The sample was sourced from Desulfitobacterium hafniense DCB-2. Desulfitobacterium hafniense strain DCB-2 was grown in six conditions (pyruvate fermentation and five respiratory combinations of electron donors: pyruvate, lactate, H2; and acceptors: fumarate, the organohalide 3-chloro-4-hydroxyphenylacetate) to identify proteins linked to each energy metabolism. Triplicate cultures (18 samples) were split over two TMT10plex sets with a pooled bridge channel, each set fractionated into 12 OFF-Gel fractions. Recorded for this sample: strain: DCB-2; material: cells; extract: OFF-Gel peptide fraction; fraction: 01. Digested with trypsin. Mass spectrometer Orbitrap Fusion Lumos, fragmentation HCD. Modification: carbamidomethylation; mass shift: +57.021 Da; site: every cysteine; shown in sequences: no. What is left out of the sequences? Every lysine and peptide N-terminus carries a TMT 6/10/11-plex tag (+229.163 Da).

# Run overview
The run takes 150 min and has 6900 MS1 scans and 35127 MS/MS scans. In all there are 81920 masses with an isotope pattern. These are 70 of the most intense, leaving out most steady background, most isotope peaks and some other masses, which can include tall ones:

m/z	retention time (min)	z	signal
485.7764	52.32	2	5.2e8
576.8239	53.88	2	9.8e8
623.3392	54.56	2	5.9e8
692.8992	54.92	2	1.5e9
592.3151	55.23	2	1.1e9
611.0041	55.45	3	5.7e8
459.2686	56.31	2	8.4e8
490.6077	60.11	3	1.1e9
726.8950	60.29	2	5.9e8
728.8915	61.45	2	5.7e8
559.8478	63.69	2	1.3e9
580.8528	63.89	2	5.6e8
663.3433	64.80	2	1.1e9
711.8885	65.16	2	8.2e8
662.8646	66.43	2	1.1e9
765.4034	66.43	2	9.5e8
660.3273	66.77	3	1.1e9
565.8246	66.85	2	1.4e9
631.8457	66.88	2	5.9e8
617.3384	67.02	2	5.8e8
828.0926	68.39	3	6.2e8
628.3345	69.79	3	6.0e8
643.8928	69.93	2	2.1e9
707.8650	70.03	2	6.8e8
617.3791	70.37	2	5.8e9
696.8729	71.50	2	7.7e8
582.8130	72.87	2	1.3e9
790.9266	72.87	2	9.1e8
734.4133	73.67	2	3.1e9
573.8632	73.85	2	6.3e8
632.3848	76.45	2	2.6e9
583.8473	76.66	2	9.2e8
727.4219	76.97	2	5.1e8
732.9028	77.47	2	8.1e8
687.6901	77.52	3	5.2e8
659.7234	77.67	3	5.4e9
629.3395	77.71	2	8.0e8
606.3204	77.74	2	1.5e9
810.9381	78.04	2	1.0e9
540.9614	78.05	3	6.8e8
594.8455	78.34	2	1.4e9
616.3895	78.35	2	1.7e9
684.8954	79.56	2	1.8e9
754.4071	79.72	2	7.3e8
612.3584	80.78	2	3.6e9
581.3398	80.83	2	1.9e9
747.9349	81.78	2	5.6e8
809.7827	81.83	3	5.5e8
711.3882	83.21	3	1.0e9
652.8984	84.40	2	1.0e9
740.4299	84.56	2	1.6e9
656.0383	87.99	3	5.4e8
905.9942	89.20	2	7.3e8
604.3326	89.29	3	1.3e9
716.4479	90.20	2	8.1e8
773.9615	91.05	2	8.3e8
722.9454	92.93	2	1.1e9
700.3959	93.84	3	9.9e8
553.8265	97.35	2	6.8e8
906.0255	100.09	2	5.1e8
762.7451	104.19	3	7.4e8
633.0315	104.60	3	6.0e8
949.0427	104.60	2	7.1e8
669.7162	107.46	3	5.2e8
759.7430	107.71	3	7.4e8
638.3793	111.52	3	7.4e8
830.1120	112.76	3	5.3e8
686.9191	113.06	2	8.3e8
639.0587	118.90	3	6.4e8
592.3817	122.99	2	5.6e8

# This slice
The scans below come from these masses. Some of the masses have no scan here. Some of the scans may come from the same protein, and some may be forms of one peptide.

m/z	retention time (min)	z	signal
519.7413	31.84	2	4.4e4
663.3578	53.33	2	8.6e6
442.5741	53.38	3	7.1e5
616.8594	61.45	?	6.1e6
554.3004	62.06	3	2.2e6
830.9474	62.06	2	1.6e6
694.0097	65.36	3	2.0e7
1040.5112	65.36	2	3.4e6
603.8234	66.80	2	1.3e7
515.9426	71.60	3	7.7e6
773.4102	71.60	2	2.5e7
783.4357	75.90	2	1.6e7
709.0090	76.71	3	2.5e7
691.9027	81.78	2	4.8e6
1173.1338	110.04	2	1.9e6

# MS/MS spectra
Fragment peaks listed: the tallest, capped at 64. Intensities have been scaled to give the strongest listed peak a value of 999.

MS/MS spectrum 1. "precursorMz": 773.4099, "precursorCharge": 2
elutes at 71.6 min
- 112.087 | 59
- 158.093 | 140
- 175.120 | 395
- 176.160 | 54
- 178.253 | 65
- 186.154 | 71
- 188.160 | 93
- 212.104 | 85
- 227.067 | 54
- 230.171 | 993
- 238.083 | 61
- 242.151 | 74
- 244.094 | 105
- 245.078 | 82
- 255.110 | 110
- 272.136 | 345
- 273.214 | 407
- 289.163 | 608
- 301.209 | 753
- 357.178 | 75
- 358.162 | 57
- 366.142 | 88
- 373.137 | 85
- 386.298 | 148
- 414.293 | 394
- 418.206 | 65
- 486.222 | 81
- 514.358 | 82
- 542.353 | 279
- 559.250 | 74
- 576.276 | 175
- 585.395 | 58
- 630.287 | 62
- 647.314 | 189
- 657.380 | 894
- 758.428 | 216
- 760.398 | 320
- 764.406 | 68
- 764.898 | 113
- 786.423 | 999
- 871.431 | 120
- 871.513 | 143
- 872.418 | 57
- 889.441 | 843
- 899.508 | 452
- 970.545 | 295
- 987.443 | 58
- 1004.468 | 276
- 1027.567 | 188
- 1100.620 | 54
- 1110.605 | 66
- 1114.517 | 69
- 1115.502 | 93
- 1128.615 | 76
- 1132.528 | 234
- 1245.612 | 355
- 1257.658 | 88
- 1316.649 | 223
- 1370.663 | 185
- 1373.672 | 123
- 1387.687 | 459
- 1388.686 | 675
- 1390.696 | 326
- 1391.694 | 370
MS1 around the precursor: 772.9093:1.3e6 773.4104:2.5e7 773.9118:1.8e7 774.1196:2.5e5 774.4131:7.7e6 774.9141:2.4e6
Proposed sequence: ALQDELAGTENR - 99%
Matched peaks: y1 (175.120), y2 (289.163), y3 (418.206), y5 (576.276), y6 (647.314), y7 (760.398), y8 (889.441), y9 (1004.468), y10 (1132.528), y11 (1245.612), b1 (301.209), b2 (414.293), b3 (542.353), b4 (657.380), b5 (786.423), b6 (899.508), b7 (970.545), b8 (1027.567), b9 (1128.615), b10 (1257.658), y1-NH3 (158.093), y2-NH3 (272.136), y5-NH3 (559.250), y6-NH3 (630.287), y8-H2O (871.431), y8-NH3 (872.418), y9-NH3 (987.443), y10-H2O (1114.517), y10-NH3 (1115.502), b9-H2O (1110.605), a1 (273.214), a2 (386.298), a3 (514.358), a5 (758.428), a6 (871.513), a9 (1100.620), parent-H2O++ (764.406), parent-NH3++ (764.898), int DE-H2O (227.067), int LQ (242.151), int QD (244.094), int DE (245.078), int LQD (357.178), int DEL (358.162), int QDE (373.137), int LQDE (486.222), imm. R-NH3 (112.087), intact tag (230.171)

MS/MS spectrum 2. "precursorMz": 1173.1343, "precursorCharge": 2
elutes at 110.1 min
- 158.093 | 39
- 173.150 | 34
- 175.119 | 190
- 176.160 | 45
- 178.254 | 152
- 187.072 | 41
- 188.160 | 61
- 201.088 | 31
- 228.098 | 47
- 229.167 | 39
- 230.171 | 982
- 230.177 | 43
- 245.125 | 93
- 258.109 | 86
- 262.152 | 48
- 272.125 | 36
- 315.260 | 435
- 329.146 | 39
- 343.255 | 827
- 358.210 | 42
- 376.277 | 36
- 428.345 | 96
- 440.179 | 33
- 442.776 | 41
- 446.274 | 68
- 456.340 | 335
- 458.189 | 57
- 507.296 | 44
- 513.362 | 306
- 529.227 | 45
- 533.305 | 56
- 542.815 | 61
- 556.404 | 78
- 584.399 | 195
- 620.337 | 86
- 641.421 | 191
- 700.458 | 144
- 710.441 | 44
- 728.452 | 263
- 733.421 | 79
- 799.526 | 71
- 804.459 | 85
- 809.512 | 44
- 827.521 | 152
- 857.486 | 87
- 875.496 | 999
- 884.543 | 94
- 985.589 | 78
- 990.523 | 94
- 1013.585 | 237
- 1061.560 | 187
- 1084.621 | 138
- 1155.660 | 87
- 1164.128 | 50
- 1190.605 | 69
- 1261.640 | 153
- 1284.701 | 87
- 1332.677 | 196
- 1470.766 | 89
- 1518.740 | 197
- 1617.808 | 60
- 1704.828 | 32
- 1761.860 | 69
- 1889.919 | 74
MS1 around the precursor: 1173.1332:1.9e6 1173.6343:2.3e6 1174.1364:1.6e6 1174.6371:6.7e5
Proposed sequence: LIGAGSVGEAAEADAALSSALSR - 99%
Matched peaks: y1 (175.119), y2 (262.152), y4 (446.274), y5 (533.305), y6 (620.337), y7 (733.421), y8 (804.459), y9 (875.496), y10 (990.523), y11 (1061.560), y12 (1190.605), y13 (1261.640), y14 (1332.677), y16 (1518.740), y17 (1617.808), y19 (1761.860), y21 (1889.919), b1 (343.255), b2 (456.340), b3 (513.362), b4 (584.399), b5 (641.421), b6 (728.452), b7 (827.521), b8 (884.543), b9 (1013.585), b10 (1084.621), b11 (1155.660), b12 (1284.701), b14 (1470.766), y1-NH3 (158.093), y2-NH3 (245.125), y3-NH3 (358.210), y9-H2O (857.486), b6-H2O (710.441), b7-H2O (809.512), a1 (315.260), a2 (428.345), a4 (556.404), a6 (700.458), a7 (799.526), a9 (985.589), parent-H2O++ (1164.128), int GE (187.072), int EA (201.088), int GEA (258.109), int EAA (272.125), int GEAA (329.146), intact tag (230.171)

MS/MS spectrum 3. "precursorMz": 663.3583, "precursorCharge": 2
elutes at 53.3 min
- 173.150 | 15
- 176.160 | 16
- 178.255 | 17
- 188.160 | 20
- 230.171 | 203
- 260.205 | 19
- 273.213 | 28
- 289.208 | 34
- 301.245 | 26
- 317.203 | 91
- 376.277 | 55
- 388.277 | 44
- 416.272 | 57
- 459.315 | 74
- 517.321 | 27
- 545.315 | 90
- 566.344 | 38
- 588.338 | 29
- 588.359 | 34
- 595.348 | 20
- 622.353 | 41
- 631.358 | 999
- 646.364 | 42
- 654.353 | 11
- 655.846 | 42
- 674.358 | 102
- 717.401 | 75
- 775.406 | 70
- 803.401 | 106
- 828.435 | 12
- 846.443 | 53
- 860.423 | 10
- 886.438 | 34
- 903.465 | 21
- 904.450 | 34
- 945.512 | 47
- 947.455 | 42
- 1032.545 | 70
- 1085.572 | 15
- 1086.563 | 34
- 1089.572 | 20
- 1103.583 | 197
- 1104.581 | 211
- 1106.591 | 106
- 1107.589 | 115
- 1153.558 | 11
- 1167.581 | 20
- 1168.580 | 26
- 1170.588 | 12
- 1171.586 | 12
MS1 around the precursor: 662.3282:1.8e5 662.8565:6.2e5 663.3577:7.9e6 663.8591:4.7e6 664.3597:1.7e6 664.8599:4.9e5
Proposed sequence: SVEEEM[Oxidation]K - 99%
Matched peaks: y1 (376.277), b1 (317.203), b2 (416.272), b3 (545.315), b4 (674.358), b5 (803.401), y2-CH4SO (459.315), y3-CH4SO (588.359), y4-CH4SO (717.401), y5-CH4SO (846.443), y6-CH4SO (945.512), b6-CH4SO (886.438), a1 (289.208), a2 (388.277), a3 (517.321), a4 (646.364), a5 (775.406), parent-CH4SO++ (631.358), parent-H2O++ (654.353), intact tag (230.171)

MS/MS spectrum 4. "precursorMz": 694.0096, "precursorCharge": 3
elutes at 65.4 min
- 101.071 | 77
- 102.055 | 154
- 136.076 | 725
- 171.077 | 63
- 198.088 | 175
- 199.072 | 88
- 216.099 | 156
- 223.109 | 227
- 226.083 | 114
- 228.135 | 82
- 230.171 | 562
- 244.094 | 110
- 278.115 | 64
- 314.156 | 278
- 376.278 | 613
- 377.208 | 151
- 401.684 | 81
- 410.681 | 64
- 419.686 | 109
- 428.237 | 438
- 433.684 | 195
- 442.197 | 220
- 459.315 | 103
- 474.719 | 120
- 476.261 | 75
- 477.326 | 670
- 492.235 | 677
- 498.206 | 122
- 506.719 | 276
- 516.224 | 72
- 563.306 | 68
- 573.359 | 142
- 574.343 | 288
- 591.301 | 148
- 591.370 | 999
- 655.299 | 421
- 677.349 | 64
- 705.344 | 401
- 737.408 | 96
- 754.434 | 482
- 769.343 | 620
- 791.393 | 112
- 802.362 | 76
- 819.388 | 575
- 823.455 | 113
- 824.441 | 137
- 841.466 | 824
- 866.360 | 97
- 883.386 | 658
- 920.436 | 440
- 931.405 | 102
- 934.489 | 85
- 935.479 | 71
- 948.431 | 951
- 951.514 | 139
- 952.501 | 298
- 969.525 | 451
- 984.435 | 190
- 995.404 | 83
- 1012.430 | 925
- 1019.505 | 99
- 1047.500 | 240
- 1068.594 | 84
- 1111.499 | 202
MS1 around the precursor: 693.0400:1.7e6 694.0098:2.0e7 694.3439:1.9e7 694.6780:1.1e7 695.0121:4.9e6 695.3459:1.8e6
Proposed sequence: M[Oxidation]DYNNEVQSYNTK - 99%
Matched peaks: y1 (376.278), y2 (477.326), y3 (591.370), y4 (754.434), y5 (841.466), y6 (969.525), y7 (1068.594), b1 (377.208), b2 (492.235), b3 (655.299), b4 (769.343), b5 (883.386), b6 (1012.430), b7 (1111.499), y2-H2O (459.315), y3-H2O (573.359), y3-NH3 (574.343), y4-NH3 (737.408), y5-H2O (823.455), y5-NH3 (824.441), y6-H2O (951.514), y6-NH3 (952.501), y6-H2O++ (476.261), b2-CH4SO (428.237), b3-CH4SO (591.301), b4-CH4SO (705.344), b5-CH4SO (819.388), b5-NH3 (866.360), b6-CH4SO (948.431), b6-NH3 (995.404), b7-CH4SO (1047.500), a6 (984.435), int QS-H2O (198.088), int QS (216.099), int NE-H2O (226.083), int VQ (228.135), int NE (244.094), int YN (278.115), imm. Q (101.071), imm. E (102.055), imm. Y (136.076), intact tag (230.171)

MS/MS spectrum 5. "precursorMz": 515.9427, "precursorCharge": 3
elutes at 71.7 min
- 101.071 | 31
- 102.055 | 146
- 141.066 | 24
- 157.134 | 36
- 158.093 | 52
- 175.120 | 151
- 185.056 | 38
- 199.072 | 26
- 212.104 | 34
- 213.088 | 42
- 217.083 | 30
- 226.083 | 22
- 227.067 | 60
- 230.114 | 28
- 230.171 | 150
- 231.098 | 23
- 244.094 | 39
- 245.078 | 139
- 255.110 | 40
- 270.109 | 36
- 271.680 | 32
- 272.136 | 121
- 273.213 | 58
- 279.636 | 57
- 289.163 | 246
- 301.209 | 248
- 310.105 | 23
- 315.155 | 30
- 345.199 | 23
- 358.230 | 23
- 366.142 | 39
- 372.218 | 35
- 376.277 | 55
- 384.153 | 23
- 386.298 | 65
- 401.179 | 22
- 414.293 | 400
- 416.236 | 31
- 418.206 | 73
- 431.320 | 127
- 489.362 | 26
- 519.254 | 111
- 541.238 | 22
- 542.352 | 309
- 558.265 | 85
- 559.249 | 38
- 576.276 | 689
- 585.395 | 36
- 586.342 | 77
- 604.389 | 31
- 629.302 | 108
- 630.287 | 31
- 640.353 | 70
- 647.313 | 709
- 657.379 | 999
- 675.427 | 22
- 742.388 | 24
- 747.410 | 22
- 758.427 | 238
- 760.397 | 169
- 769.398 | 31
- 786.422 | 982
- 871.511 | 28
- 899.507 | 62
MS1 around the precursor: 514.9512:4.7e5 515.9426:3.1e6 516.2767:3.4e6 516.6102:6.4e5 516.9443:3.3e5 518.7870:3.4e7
The same neutral mass as scan 1, in a different charge state and at about the same time. Recurring here: scan 1's b5, b6, y1, y2, y3, y5, y6 and y7.
Proposed sequence: ALQDELAGTENR - 99%
Matched peaks: y1 (175.120), y2 (289.163), y3 (418.206), y4 (519.254), y5 (576.276), y6 (647.313), y7 (760.397), b1 (301.209), b2 (414.293), b3 (542.352), b4 (657.379), b5 (786.422), b6 (899.507), y1-NH3 (158.093), y2-NH3 (272.136), y3-NH3 (401.179), y5-H2O (558.265), y5-NH3 (559.249), y5-H2O++ (279.636), y6-H2O (629.302), y6-NH3 (630.287), y6-H2O++ (315.155), y7-H2O (742.388), b4-NH3 (640.353), b5-NH3 (769.398), a1 (273.213), a2 (386.298), a5 (758.427), a6 (871.511), int AGT-H2O (212.104), int TE-H2O (213.088), int DE-CO (217.083), int DE-H2O (227.067), int AGT (230.114), int TE (231.098), int QD (244.094), int DE (245.078), imm. Q (101.071), imm. E (102.055), intact tag (230.171)

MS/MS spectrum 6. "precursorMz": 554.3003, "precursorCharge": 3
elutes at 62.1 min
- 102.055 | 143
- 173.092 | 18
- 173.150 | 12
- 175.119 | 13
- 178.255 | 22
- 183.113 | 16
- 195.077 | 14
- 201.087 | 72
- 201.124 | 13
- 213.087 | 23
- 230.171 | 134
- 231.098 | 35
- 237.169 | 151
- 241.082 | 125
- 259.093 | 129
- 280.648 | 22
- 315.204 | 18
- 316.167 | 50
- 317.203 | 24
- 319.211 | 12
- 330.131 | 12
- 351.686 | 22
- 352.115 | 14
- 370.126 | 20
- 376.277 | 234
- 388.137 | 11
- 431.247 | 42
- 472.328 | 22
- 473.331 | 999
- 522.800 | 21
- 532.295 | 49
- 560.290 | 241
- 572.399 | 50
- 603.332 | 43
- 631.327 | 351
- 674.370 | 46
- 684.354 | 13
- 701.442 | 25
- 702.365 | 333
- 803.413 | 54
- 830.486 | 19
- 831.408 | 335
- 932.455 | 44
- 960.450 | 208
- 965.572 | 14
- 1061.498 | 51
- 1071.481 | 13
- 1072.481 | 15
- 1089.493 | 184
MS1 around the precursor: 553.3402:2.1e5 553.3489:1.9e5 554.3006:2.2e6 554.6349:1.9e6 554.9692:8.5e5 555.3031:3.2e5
Proposed sequence: SNEAAEEEVPK - 99%
Matched peaks: y1 (376.277), y2 (473.331), y2++ (237.169), y3 (572.399), y4 (701.442), y5 (830.486), b1 (317.203), b2 (431.247), b3 (560.290), b4 (631.327), b5 (702.365), b6 (831.408), b7 (960.450), b8 (1089.493), b5-H2O (684.354), b8-H2O (1071.481), a3 (532.295), a4 (603.332), a5 (674.370), a6 (803.413), a7 (932.455), a8 (1061.498), int EA-CO (173.092), int EA (201.087), int EE-CO (231.098), int EE-H2O (241.082), int EE (259.093), int AEE (330.131), int EEE-H2O (370.126), int EEE (388.137), imm. E (102.055), intact tag (230.171), b8-H2O iso1 (1072.481)

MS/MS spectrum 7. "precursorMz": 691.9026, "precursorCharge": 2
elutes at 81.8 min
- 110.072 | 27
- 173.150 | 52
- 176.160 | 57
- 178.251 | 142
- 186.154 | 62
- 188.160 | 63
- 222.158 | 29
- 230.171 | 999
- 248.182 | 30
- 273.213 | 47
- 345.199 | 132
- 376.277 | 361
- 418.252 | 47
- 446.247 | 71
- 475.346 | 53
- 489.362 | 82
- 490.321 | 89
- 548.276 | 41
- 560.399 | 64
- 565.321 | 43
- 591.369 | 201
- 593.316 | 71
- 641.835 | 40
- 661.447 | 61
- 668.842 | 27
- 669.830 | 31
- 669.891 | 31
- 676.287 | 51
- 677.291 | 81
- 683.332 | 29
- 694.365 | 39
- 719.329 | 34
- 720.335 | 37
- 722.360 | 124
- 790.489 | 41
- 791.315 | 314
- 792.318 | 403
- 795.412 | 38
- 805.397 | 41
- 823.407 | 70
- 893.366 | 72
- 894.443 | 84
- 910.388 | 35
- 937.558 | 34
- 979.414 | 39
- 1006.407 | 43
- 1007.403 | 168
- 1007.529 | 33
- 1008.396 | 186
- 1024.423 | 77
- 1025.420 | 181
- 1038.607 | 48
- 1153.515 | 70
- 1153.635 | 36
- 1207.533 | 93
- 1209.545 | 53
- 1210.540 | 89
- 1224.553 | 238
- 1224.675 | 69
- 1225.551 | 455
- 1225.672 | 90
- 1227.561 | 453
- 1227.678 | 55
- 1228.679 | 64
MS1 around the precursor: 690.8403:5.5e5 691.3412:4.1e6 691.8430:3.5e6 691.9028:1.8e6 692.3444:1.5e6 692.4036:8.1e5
Proposed sequence: DTFETALK - 99%
Matched peaks: y1 (376.277), y2 (489.362), y3 (560.399), y4 (661.447), y5 (790.489), y6 (937.558), y7 (1038.607), b1 (345.199), b2 (446.247), b3 (593.316), b4 (722.360), b5 (823.407), b6 (894.443), b7 (1007.529), b5-H2O (805.397), a2 (418.252), a3 (565.321), a4 (694.365), a5 (795.412), intact tag (230.171)

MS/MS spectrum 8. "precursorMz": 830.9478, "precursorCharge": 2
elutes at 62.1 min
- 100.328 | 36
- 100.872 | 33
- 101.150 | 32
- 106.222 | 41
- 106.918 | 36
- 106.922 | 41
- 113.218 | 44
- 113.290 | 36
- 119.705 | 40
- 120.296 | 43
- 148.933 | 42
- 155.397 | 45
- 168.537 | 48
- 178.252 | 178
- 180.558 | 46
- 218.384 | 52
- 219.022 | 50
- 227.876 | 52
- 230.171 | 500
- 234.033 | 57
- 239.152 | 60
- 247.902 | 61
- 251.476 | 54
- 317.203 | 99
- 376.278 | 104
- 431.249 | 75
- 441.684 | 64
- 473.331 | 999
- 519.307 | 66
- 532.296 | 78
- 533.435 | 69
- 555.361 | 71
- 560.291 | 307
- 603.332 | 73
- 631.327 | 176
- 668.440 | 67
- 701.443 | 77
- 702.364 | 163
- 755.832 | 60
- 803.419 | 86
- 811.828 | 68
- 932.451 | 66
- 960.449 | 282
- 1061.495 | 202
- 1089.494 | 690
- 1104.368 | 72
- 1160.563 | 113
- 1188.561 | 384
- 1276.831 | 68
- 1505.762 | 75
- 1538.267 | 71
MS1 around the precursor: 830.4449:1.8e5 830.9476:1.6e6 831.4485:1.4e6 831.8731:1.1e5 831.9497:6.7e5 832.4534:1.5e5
The same neutral mass as scan 6, at another charge and at about the same time. Recurring here: scan 6's b3, b4, b5, b7, b8, y1, y2 and y4.
Proposed sequence: SNEAAEEEVPK - 99%
Matched peaks: y1 (376.278), y2 (473.331), y4 (701.443), b1 (317.203), b2 (431.249), b3 (560.291), b4 (631.327), b5 (702.364), b7 (960.449), b8 (1089.494), b9 (1188.561), a3 (532.296), a4 (603.332), a7 (932.451), a8 (1061.495), a9 (1160.563), intact tag (230.171)

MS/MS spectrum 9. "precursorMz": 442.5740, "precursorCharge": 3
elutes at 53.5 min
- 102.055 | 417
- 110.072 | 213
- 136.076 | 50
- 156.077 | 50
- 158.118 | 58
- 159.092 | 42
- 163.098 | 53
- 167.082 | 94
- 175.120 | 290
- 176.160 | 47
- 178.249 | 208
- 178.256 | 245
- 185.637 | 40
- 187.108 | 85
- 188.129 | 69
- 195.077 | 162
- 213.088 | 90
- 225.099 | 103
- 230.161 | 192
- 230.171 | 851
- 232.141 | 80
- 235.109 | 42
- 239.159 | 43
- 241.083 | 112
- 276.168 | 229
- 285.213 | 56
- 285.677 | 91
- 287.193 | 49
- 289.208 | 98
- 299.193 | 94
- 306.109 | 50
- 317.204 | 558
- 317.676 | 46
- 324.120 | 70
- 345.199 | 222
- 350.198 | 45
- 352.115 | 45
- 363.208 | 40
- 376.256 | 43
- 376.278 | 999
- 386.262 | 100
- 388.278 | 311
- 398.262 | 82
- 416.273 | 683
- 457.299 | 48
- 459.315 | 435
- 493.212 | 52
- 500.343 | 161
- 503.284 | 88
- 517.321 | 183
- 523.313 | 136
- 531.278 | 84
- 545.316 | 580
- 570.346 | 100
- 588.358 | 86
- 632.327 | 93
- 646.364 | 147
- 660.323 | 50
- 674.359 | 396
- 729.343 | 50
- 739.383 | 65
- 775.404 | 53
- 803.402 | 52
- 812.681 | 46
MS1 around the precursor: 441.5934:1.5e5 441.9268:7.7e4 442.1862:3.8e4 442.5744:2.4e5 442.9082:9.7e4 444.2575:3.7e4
Same neutral mass as scan 3, at another charge and at about the same time. The peaks in common include that scan's b1, b2, b3, b4, b5 and y1.
Proposed sequence: SVEEEM[Oxidation]K - 99%
Matched peaks: y1 (376.278), y2 (523.313), b1 (317.204), b2 (416.273), b3 (545.316), b4 (674.359), b5 (803.402), y2-CH4SO (459.315), y3-CH4SO (588.358), y3-H2O++ (317.676), b2-H2O (398.262), a1 (289.208), a2 (388.278), a3 (517.321), a4 (646.364), a5 (775.404), imm. E (102.055), intact tag (230.171)

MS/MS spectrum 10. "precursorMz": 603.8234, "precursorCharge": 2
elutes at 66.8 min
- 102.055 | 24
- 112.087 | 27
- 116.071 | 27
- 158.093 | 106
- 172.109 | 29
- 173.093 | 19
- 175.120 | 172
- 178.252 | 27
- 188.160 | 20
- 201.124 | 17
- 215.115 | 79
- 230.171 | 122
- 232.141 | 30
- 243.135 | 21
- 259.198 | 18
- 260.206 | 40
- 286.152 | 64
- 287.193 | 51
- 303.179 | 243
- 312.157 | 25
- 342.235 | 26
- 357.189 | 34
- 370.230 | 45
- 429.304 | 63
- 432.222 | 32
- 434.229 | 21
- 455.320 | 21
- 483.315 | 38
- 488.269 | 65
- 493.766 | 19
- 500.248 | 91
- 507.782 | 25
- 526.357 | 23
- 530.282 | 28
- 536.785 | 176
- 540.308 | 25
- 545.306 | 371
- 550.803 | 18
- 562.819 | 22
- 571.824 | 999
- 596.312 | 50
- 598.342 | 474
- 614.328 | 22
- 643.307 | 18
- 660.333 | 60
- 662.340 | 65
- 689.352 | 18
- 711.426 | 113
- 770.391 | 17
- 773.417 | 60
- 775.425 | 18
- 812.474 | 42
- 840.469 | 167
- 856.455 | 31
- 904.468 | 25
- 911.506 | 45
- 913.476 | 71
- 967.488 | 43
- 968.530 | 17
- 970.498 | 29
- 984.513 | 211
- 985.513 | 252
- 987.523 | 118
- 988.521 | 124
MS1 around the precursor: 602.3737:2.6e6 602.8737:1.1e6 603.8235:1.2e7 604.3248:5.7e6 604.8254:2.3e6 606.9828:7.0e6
Proposed sequence: GM[Oxidation]LDIEAGR - 99%
Matched peaks: y1 (175.120), y2 (232.141), y3 (303.179), y4 (432.222), y5 (545.306), y6 (660.333), y7 (773.417), b1 (287.193), b2 (434.229), b4 (662.340), b5 (775.425), b6 (904.468), y1-NH3 (158.093), y2-NH3 (215.115), y3-NH3 (286.152), y6-NH3 (643.307), y8-CH4SO (856.455), b2-CH4SO (370.230), b3-CH4SO (483.315), b4-CH4SO (598.342), b5-CH4SO (711.426), b6-CH4SO (840.469), b7-CH4SO (911.506), b8-CH4SO (968.530), a1 (259.198), parent-CH4SO++ (571.824), imm. E (102.055), imm. R-NH3 (112.087), intact tag (230.171)

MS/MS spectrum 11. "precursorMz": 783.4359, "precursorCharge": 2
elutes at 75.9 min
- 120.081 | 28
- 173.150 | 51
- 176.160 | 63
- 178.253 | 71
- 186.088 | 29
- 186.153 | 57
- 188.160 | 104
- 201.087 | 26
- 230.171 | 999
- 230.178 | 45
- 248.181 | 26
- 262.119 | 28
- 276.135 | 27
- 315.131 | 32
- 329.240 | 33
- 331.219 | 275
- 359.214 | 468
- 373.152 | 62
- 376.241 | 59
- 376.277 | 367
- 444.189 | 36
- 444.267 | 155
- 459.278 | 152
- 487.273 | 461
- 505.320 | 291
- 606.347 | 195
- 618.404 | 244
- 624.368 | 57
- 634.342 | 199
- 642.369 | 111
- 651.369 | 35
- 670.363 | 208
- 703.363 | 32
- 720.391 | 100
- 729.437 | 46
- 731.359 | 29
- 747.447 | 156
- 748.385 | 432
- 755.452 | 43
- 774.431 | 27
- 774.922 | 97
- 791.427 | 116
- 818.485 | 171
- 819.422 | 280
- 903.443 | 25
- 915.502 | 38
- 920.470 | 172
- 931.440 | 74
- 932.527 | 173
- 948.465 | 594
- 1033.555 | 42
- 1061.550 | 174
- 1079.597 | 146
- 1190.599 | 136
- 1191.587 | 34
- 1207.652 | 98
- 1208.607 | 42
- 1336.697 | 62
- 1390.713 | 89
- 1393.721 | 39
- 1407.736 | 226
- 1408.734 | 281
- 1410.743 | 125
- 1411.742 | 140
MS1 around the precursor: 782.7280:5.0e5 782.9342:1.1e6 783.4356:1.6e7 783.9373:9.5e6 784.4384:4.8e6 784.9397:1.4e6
Proposed sequence: EQFNAEIEK - 99%
Matched peaks: y1 (376.277), y2 (505.320), y3 (618.404), y4 (747.447), y5 (818.485), y6 (932.527), y7 (1079.597), y8 (1207.652), b1 (359.214), b2 (487.273), b3 (634.342), b4 (748.385), b5 (819.422), b6 (948.465), b7 (1061.550), b8 (1190.599), y4-H2O (729.437), y6-NH3 (915.502), b4-NH3 (731.359), b6-NH3 (931.440), a1 (331.219), a2 (459.278), a3 (606.347), a4 (720.391), a5 (791.427), a6 (920.470), a7 (1033.555), parent-H2O++ (774.431), parent-NH3++ (774.922), int NA (186.088), int AE (201.087), int FN (262.119), int QF (276.135), int NAE (315.131), imm. F (120.081), intact tag (230.171)

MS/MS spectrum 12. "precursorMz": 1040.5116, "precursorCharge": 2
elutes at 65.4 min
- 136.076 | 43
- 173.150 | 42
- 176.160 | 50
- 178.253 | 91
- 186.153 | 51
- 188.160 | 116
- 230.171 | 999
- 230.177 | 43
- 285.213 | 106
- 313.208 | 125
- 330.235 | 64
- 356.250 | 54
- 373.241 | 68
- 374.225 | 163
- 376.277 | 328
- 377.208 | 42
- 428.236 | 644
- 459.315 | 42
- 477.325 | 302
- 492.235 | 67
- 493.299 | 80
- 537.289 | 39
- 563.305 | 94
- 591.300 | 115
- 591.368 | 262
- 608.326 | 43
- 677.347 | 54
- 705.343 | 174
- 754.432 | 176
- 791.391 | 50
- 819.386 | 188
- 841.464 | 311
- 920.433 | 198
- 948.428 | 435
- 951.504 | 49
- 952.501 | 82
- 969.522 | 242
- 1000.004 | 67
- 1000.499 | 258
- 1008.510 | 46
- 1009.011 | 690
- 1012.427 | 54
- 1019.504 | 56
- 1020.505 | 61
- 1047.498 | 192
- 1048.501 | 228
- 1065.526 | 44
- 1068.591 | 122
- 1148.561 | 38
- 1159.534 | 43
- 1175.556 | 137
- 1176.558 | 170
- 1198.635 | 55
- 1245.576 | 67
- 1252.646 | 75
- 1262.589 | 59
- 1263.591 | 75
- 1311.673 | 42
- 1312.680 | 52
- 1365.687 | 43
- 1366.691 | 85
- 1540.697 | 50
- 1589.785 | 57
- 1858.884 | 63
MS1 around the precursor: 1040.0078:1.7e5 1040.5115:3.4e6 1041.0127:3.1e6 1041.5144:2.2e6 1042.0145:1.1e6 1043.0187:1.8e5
The same neutral mass as scan 4, in a different charge state and at about the same time. Shared peaks include that scan's b6, y1, y2, y3, y4, y5, y6 and y7.
Proposed sequence: M[Oxidation]DYNNEVQSYNTK - 99%
Matched peaks: y1 (376.277), y2 (477.325), y3 (591.368), y4 (754.432), y5 (841.464), y6 (969.522), y7 (1068.591), y9 (1311.673), b1 (377.208), b2 (492.235), b6 (1012.427), y2-H2O (459.315), y6-NH3 (952.501), b2-CH4SO (428.236), b3-CH4SO (591.300), b4-CH4SO (705.343), b5-CH4SO (819.386), b6-CH4SO (948.428), b7-CH4SO (1047.498), b8-CH4SO (1175.556), b9-CH4SO (1262.589), parent-CH4SO++ (1008.510), imm. Y (136.076), intact tag (230.171), b7-CH4SO iso1 (1048.501), b8-CH4SO iso1 (1176.558), b9-CH4SO iso1 (1263.591), y9 iso1 (1312.680)

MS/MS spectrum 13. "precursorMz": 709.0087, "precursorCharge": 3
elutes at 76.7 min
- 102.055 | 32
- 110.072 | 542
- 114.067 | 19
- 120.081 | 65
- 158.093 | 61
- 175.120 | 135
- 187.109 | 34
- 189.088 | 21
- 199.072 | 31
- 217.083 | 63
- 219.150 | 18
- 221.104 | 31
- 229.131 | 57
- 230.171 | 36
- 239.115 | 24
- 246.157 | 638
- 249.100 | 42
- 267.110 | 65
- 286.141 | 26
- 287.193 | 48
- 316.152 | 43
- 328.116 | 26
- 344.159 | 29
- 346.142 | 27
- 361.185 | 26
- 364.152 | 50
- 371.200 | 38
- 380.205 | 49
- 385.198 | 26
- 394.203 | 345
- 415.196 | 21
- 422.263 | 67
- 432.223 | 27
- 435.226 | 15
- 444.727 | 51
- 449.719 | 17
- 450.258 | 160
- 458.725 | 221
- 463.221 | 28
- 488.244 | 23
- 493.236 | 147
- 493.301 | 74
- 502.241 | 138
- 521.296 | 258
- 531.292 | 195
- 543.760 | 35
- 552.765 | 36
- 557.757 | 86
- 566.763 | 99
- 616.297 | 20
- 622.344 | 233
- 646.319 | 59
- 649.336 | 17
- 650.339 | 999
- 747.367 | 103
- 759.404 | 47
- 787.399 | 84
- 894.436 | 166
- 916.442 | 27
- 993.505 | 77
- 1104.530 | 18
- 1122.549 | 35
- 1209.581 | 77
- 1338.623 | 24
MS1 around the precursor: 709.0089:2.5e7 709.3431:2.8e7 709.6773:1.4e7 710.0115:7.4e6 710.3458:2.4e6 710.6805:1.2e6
Proposed sequence: GYAEHESEVFTDVADAR - 99%
Matched peaks: y1 (175.120), y2 (246.157), y3 (361.185), y4 (432.223), y5 (531.292), y6 (646.319), y7 (747.367), y8 (894.436), y9 (993.505), y10 (1122.549), y11 (1209.581), y12 (1338.623), b1 (287.193), b2 (450.258), b3 (521.296), b4 (650.339), b5 (787.399), b5++ (394.203), b6 (916.442), b6++ (458.725), b7++ (502.241), b8++ (566.763), b9++ (616.297), y1-NH3 (158.093), y2-NH3 (229.131), y3-NH3 (344.159), y4-NH3 (415.196), y10-H2O (1104.530), b5-H2O++ (385.198), b6-H2O++ (449.719), b7-H2O++ (493.236), b8-H2O++ (557.757), a2 (422.263), a3 (493.301), a4 (622.344), a5 (759.404), int ES-CO (189.088), int ES-H2O (199.072), int ES (217.083), int EH-CO (239.115), int EH-H2O (249.100), int EH (267.110), int DVA (286.141), int SEV (316.152), int YAE-H2O (346.142), int YAE (364.152), int SEVF (463.221), imm. E (102.055), imm. H (110.072), imm. F (120.081), intact tag (230.171)

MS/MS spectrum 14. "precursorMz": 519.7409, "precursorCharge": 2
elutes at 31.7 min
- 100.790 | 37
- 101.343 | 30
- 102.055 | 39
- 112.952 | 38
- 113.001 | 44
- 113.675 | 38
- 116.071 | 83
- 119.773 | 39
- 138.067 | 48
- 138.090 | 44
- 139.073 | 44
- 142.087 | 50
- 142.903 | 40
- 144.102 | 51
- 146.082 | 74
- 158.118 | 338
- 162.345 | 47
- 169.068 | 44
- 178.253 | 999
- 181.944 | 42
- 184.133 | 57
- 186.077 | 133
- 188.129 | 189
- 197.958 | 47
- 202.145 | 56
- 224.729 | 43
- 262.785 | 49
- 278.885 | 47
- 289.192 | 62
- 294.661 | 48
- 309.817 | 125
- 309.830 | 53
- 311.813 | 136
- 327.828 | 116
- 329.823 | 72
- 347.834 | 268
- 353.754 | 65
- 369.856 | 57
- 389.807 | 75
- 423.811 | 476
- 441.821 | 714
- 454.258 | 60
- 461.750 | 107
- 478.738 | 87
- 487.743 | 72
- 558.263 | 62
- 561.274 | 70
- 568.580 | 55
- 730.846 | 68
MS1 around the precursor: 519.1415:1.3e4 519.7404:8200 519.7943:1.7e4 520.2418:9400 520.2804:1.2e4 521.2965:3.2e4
Proposed sequence: unidentified

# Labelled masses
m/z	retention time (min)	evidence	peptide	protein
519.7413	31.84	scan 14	unknown	-
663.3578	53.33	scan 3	SVEEEM[Oxidation]K	Addiction module antitoxin, RelB/DinJ family (B8FPN1)
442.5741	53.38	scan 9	SVEEEM[Oxidation]K	Addiction module antitoxin, RelB/DinJ family (B8FPN1)
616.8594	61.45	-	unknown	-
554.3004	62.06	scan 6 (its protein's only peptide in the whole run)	SNEAAEEEVPK	Major facilitator superfamily MFS_1 (B8G0M6) (rests on one peptide)
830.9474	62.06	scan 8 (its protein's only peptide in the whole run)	SNEAAEEEVPK	Major facilitator superfamily MFS_1 (B8G0M6) (rests on one peptide)
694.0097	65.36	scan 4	M[Oxidation]DYNNEVQSYNTK	LemA family protein (B8FX51)
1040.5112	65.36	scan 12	M[Oxidation]DYNNEVQSYNTK	LemA family protein (B8FX51)
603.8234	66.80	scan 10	GM[Oxidation]LDIEAGR	Addiction module antitoxin, RelB/DinJ family (B8FPN1)
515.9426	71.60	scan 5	ALQDELAGTENR	LemA family protein (B8FX51)
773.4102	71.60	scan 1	ALQDELAGTENR	LemA family protein (B8FX51)
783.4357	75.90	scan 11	EQFNAEIEK	Addiction module antitoxin, RelB/DinJ family (B8FPN1)
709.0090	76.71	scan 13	GYAEHESEVFTDVADAR	LemA family protein (B8FX51)
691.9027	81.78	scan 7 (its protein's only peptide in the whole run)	DTFETALK	Transcriptional regulator, LysR family (B8FZV1) (rests on one peptide)
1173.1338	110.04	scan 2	LIGAGSVGEAAEADAALSSALSR	LemA family protein (B8FX51)

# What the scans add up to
- Scans 1, 2, 4, 5, 12 and 13: 4 peptides of LemA family protein (Dhaf_0874, B8FX51). These scans cover residues 59-75, 78-100, 119-130 and 136-148 of its 185 residues.
- Scans 3, 9, 10 and 11: 3 peptides of Addiction module antitoxin, RelB/DinJ family (Dhaf_3445, B8FPN1). These scans cover residues 67-84 and 90-96 of its 101 residues.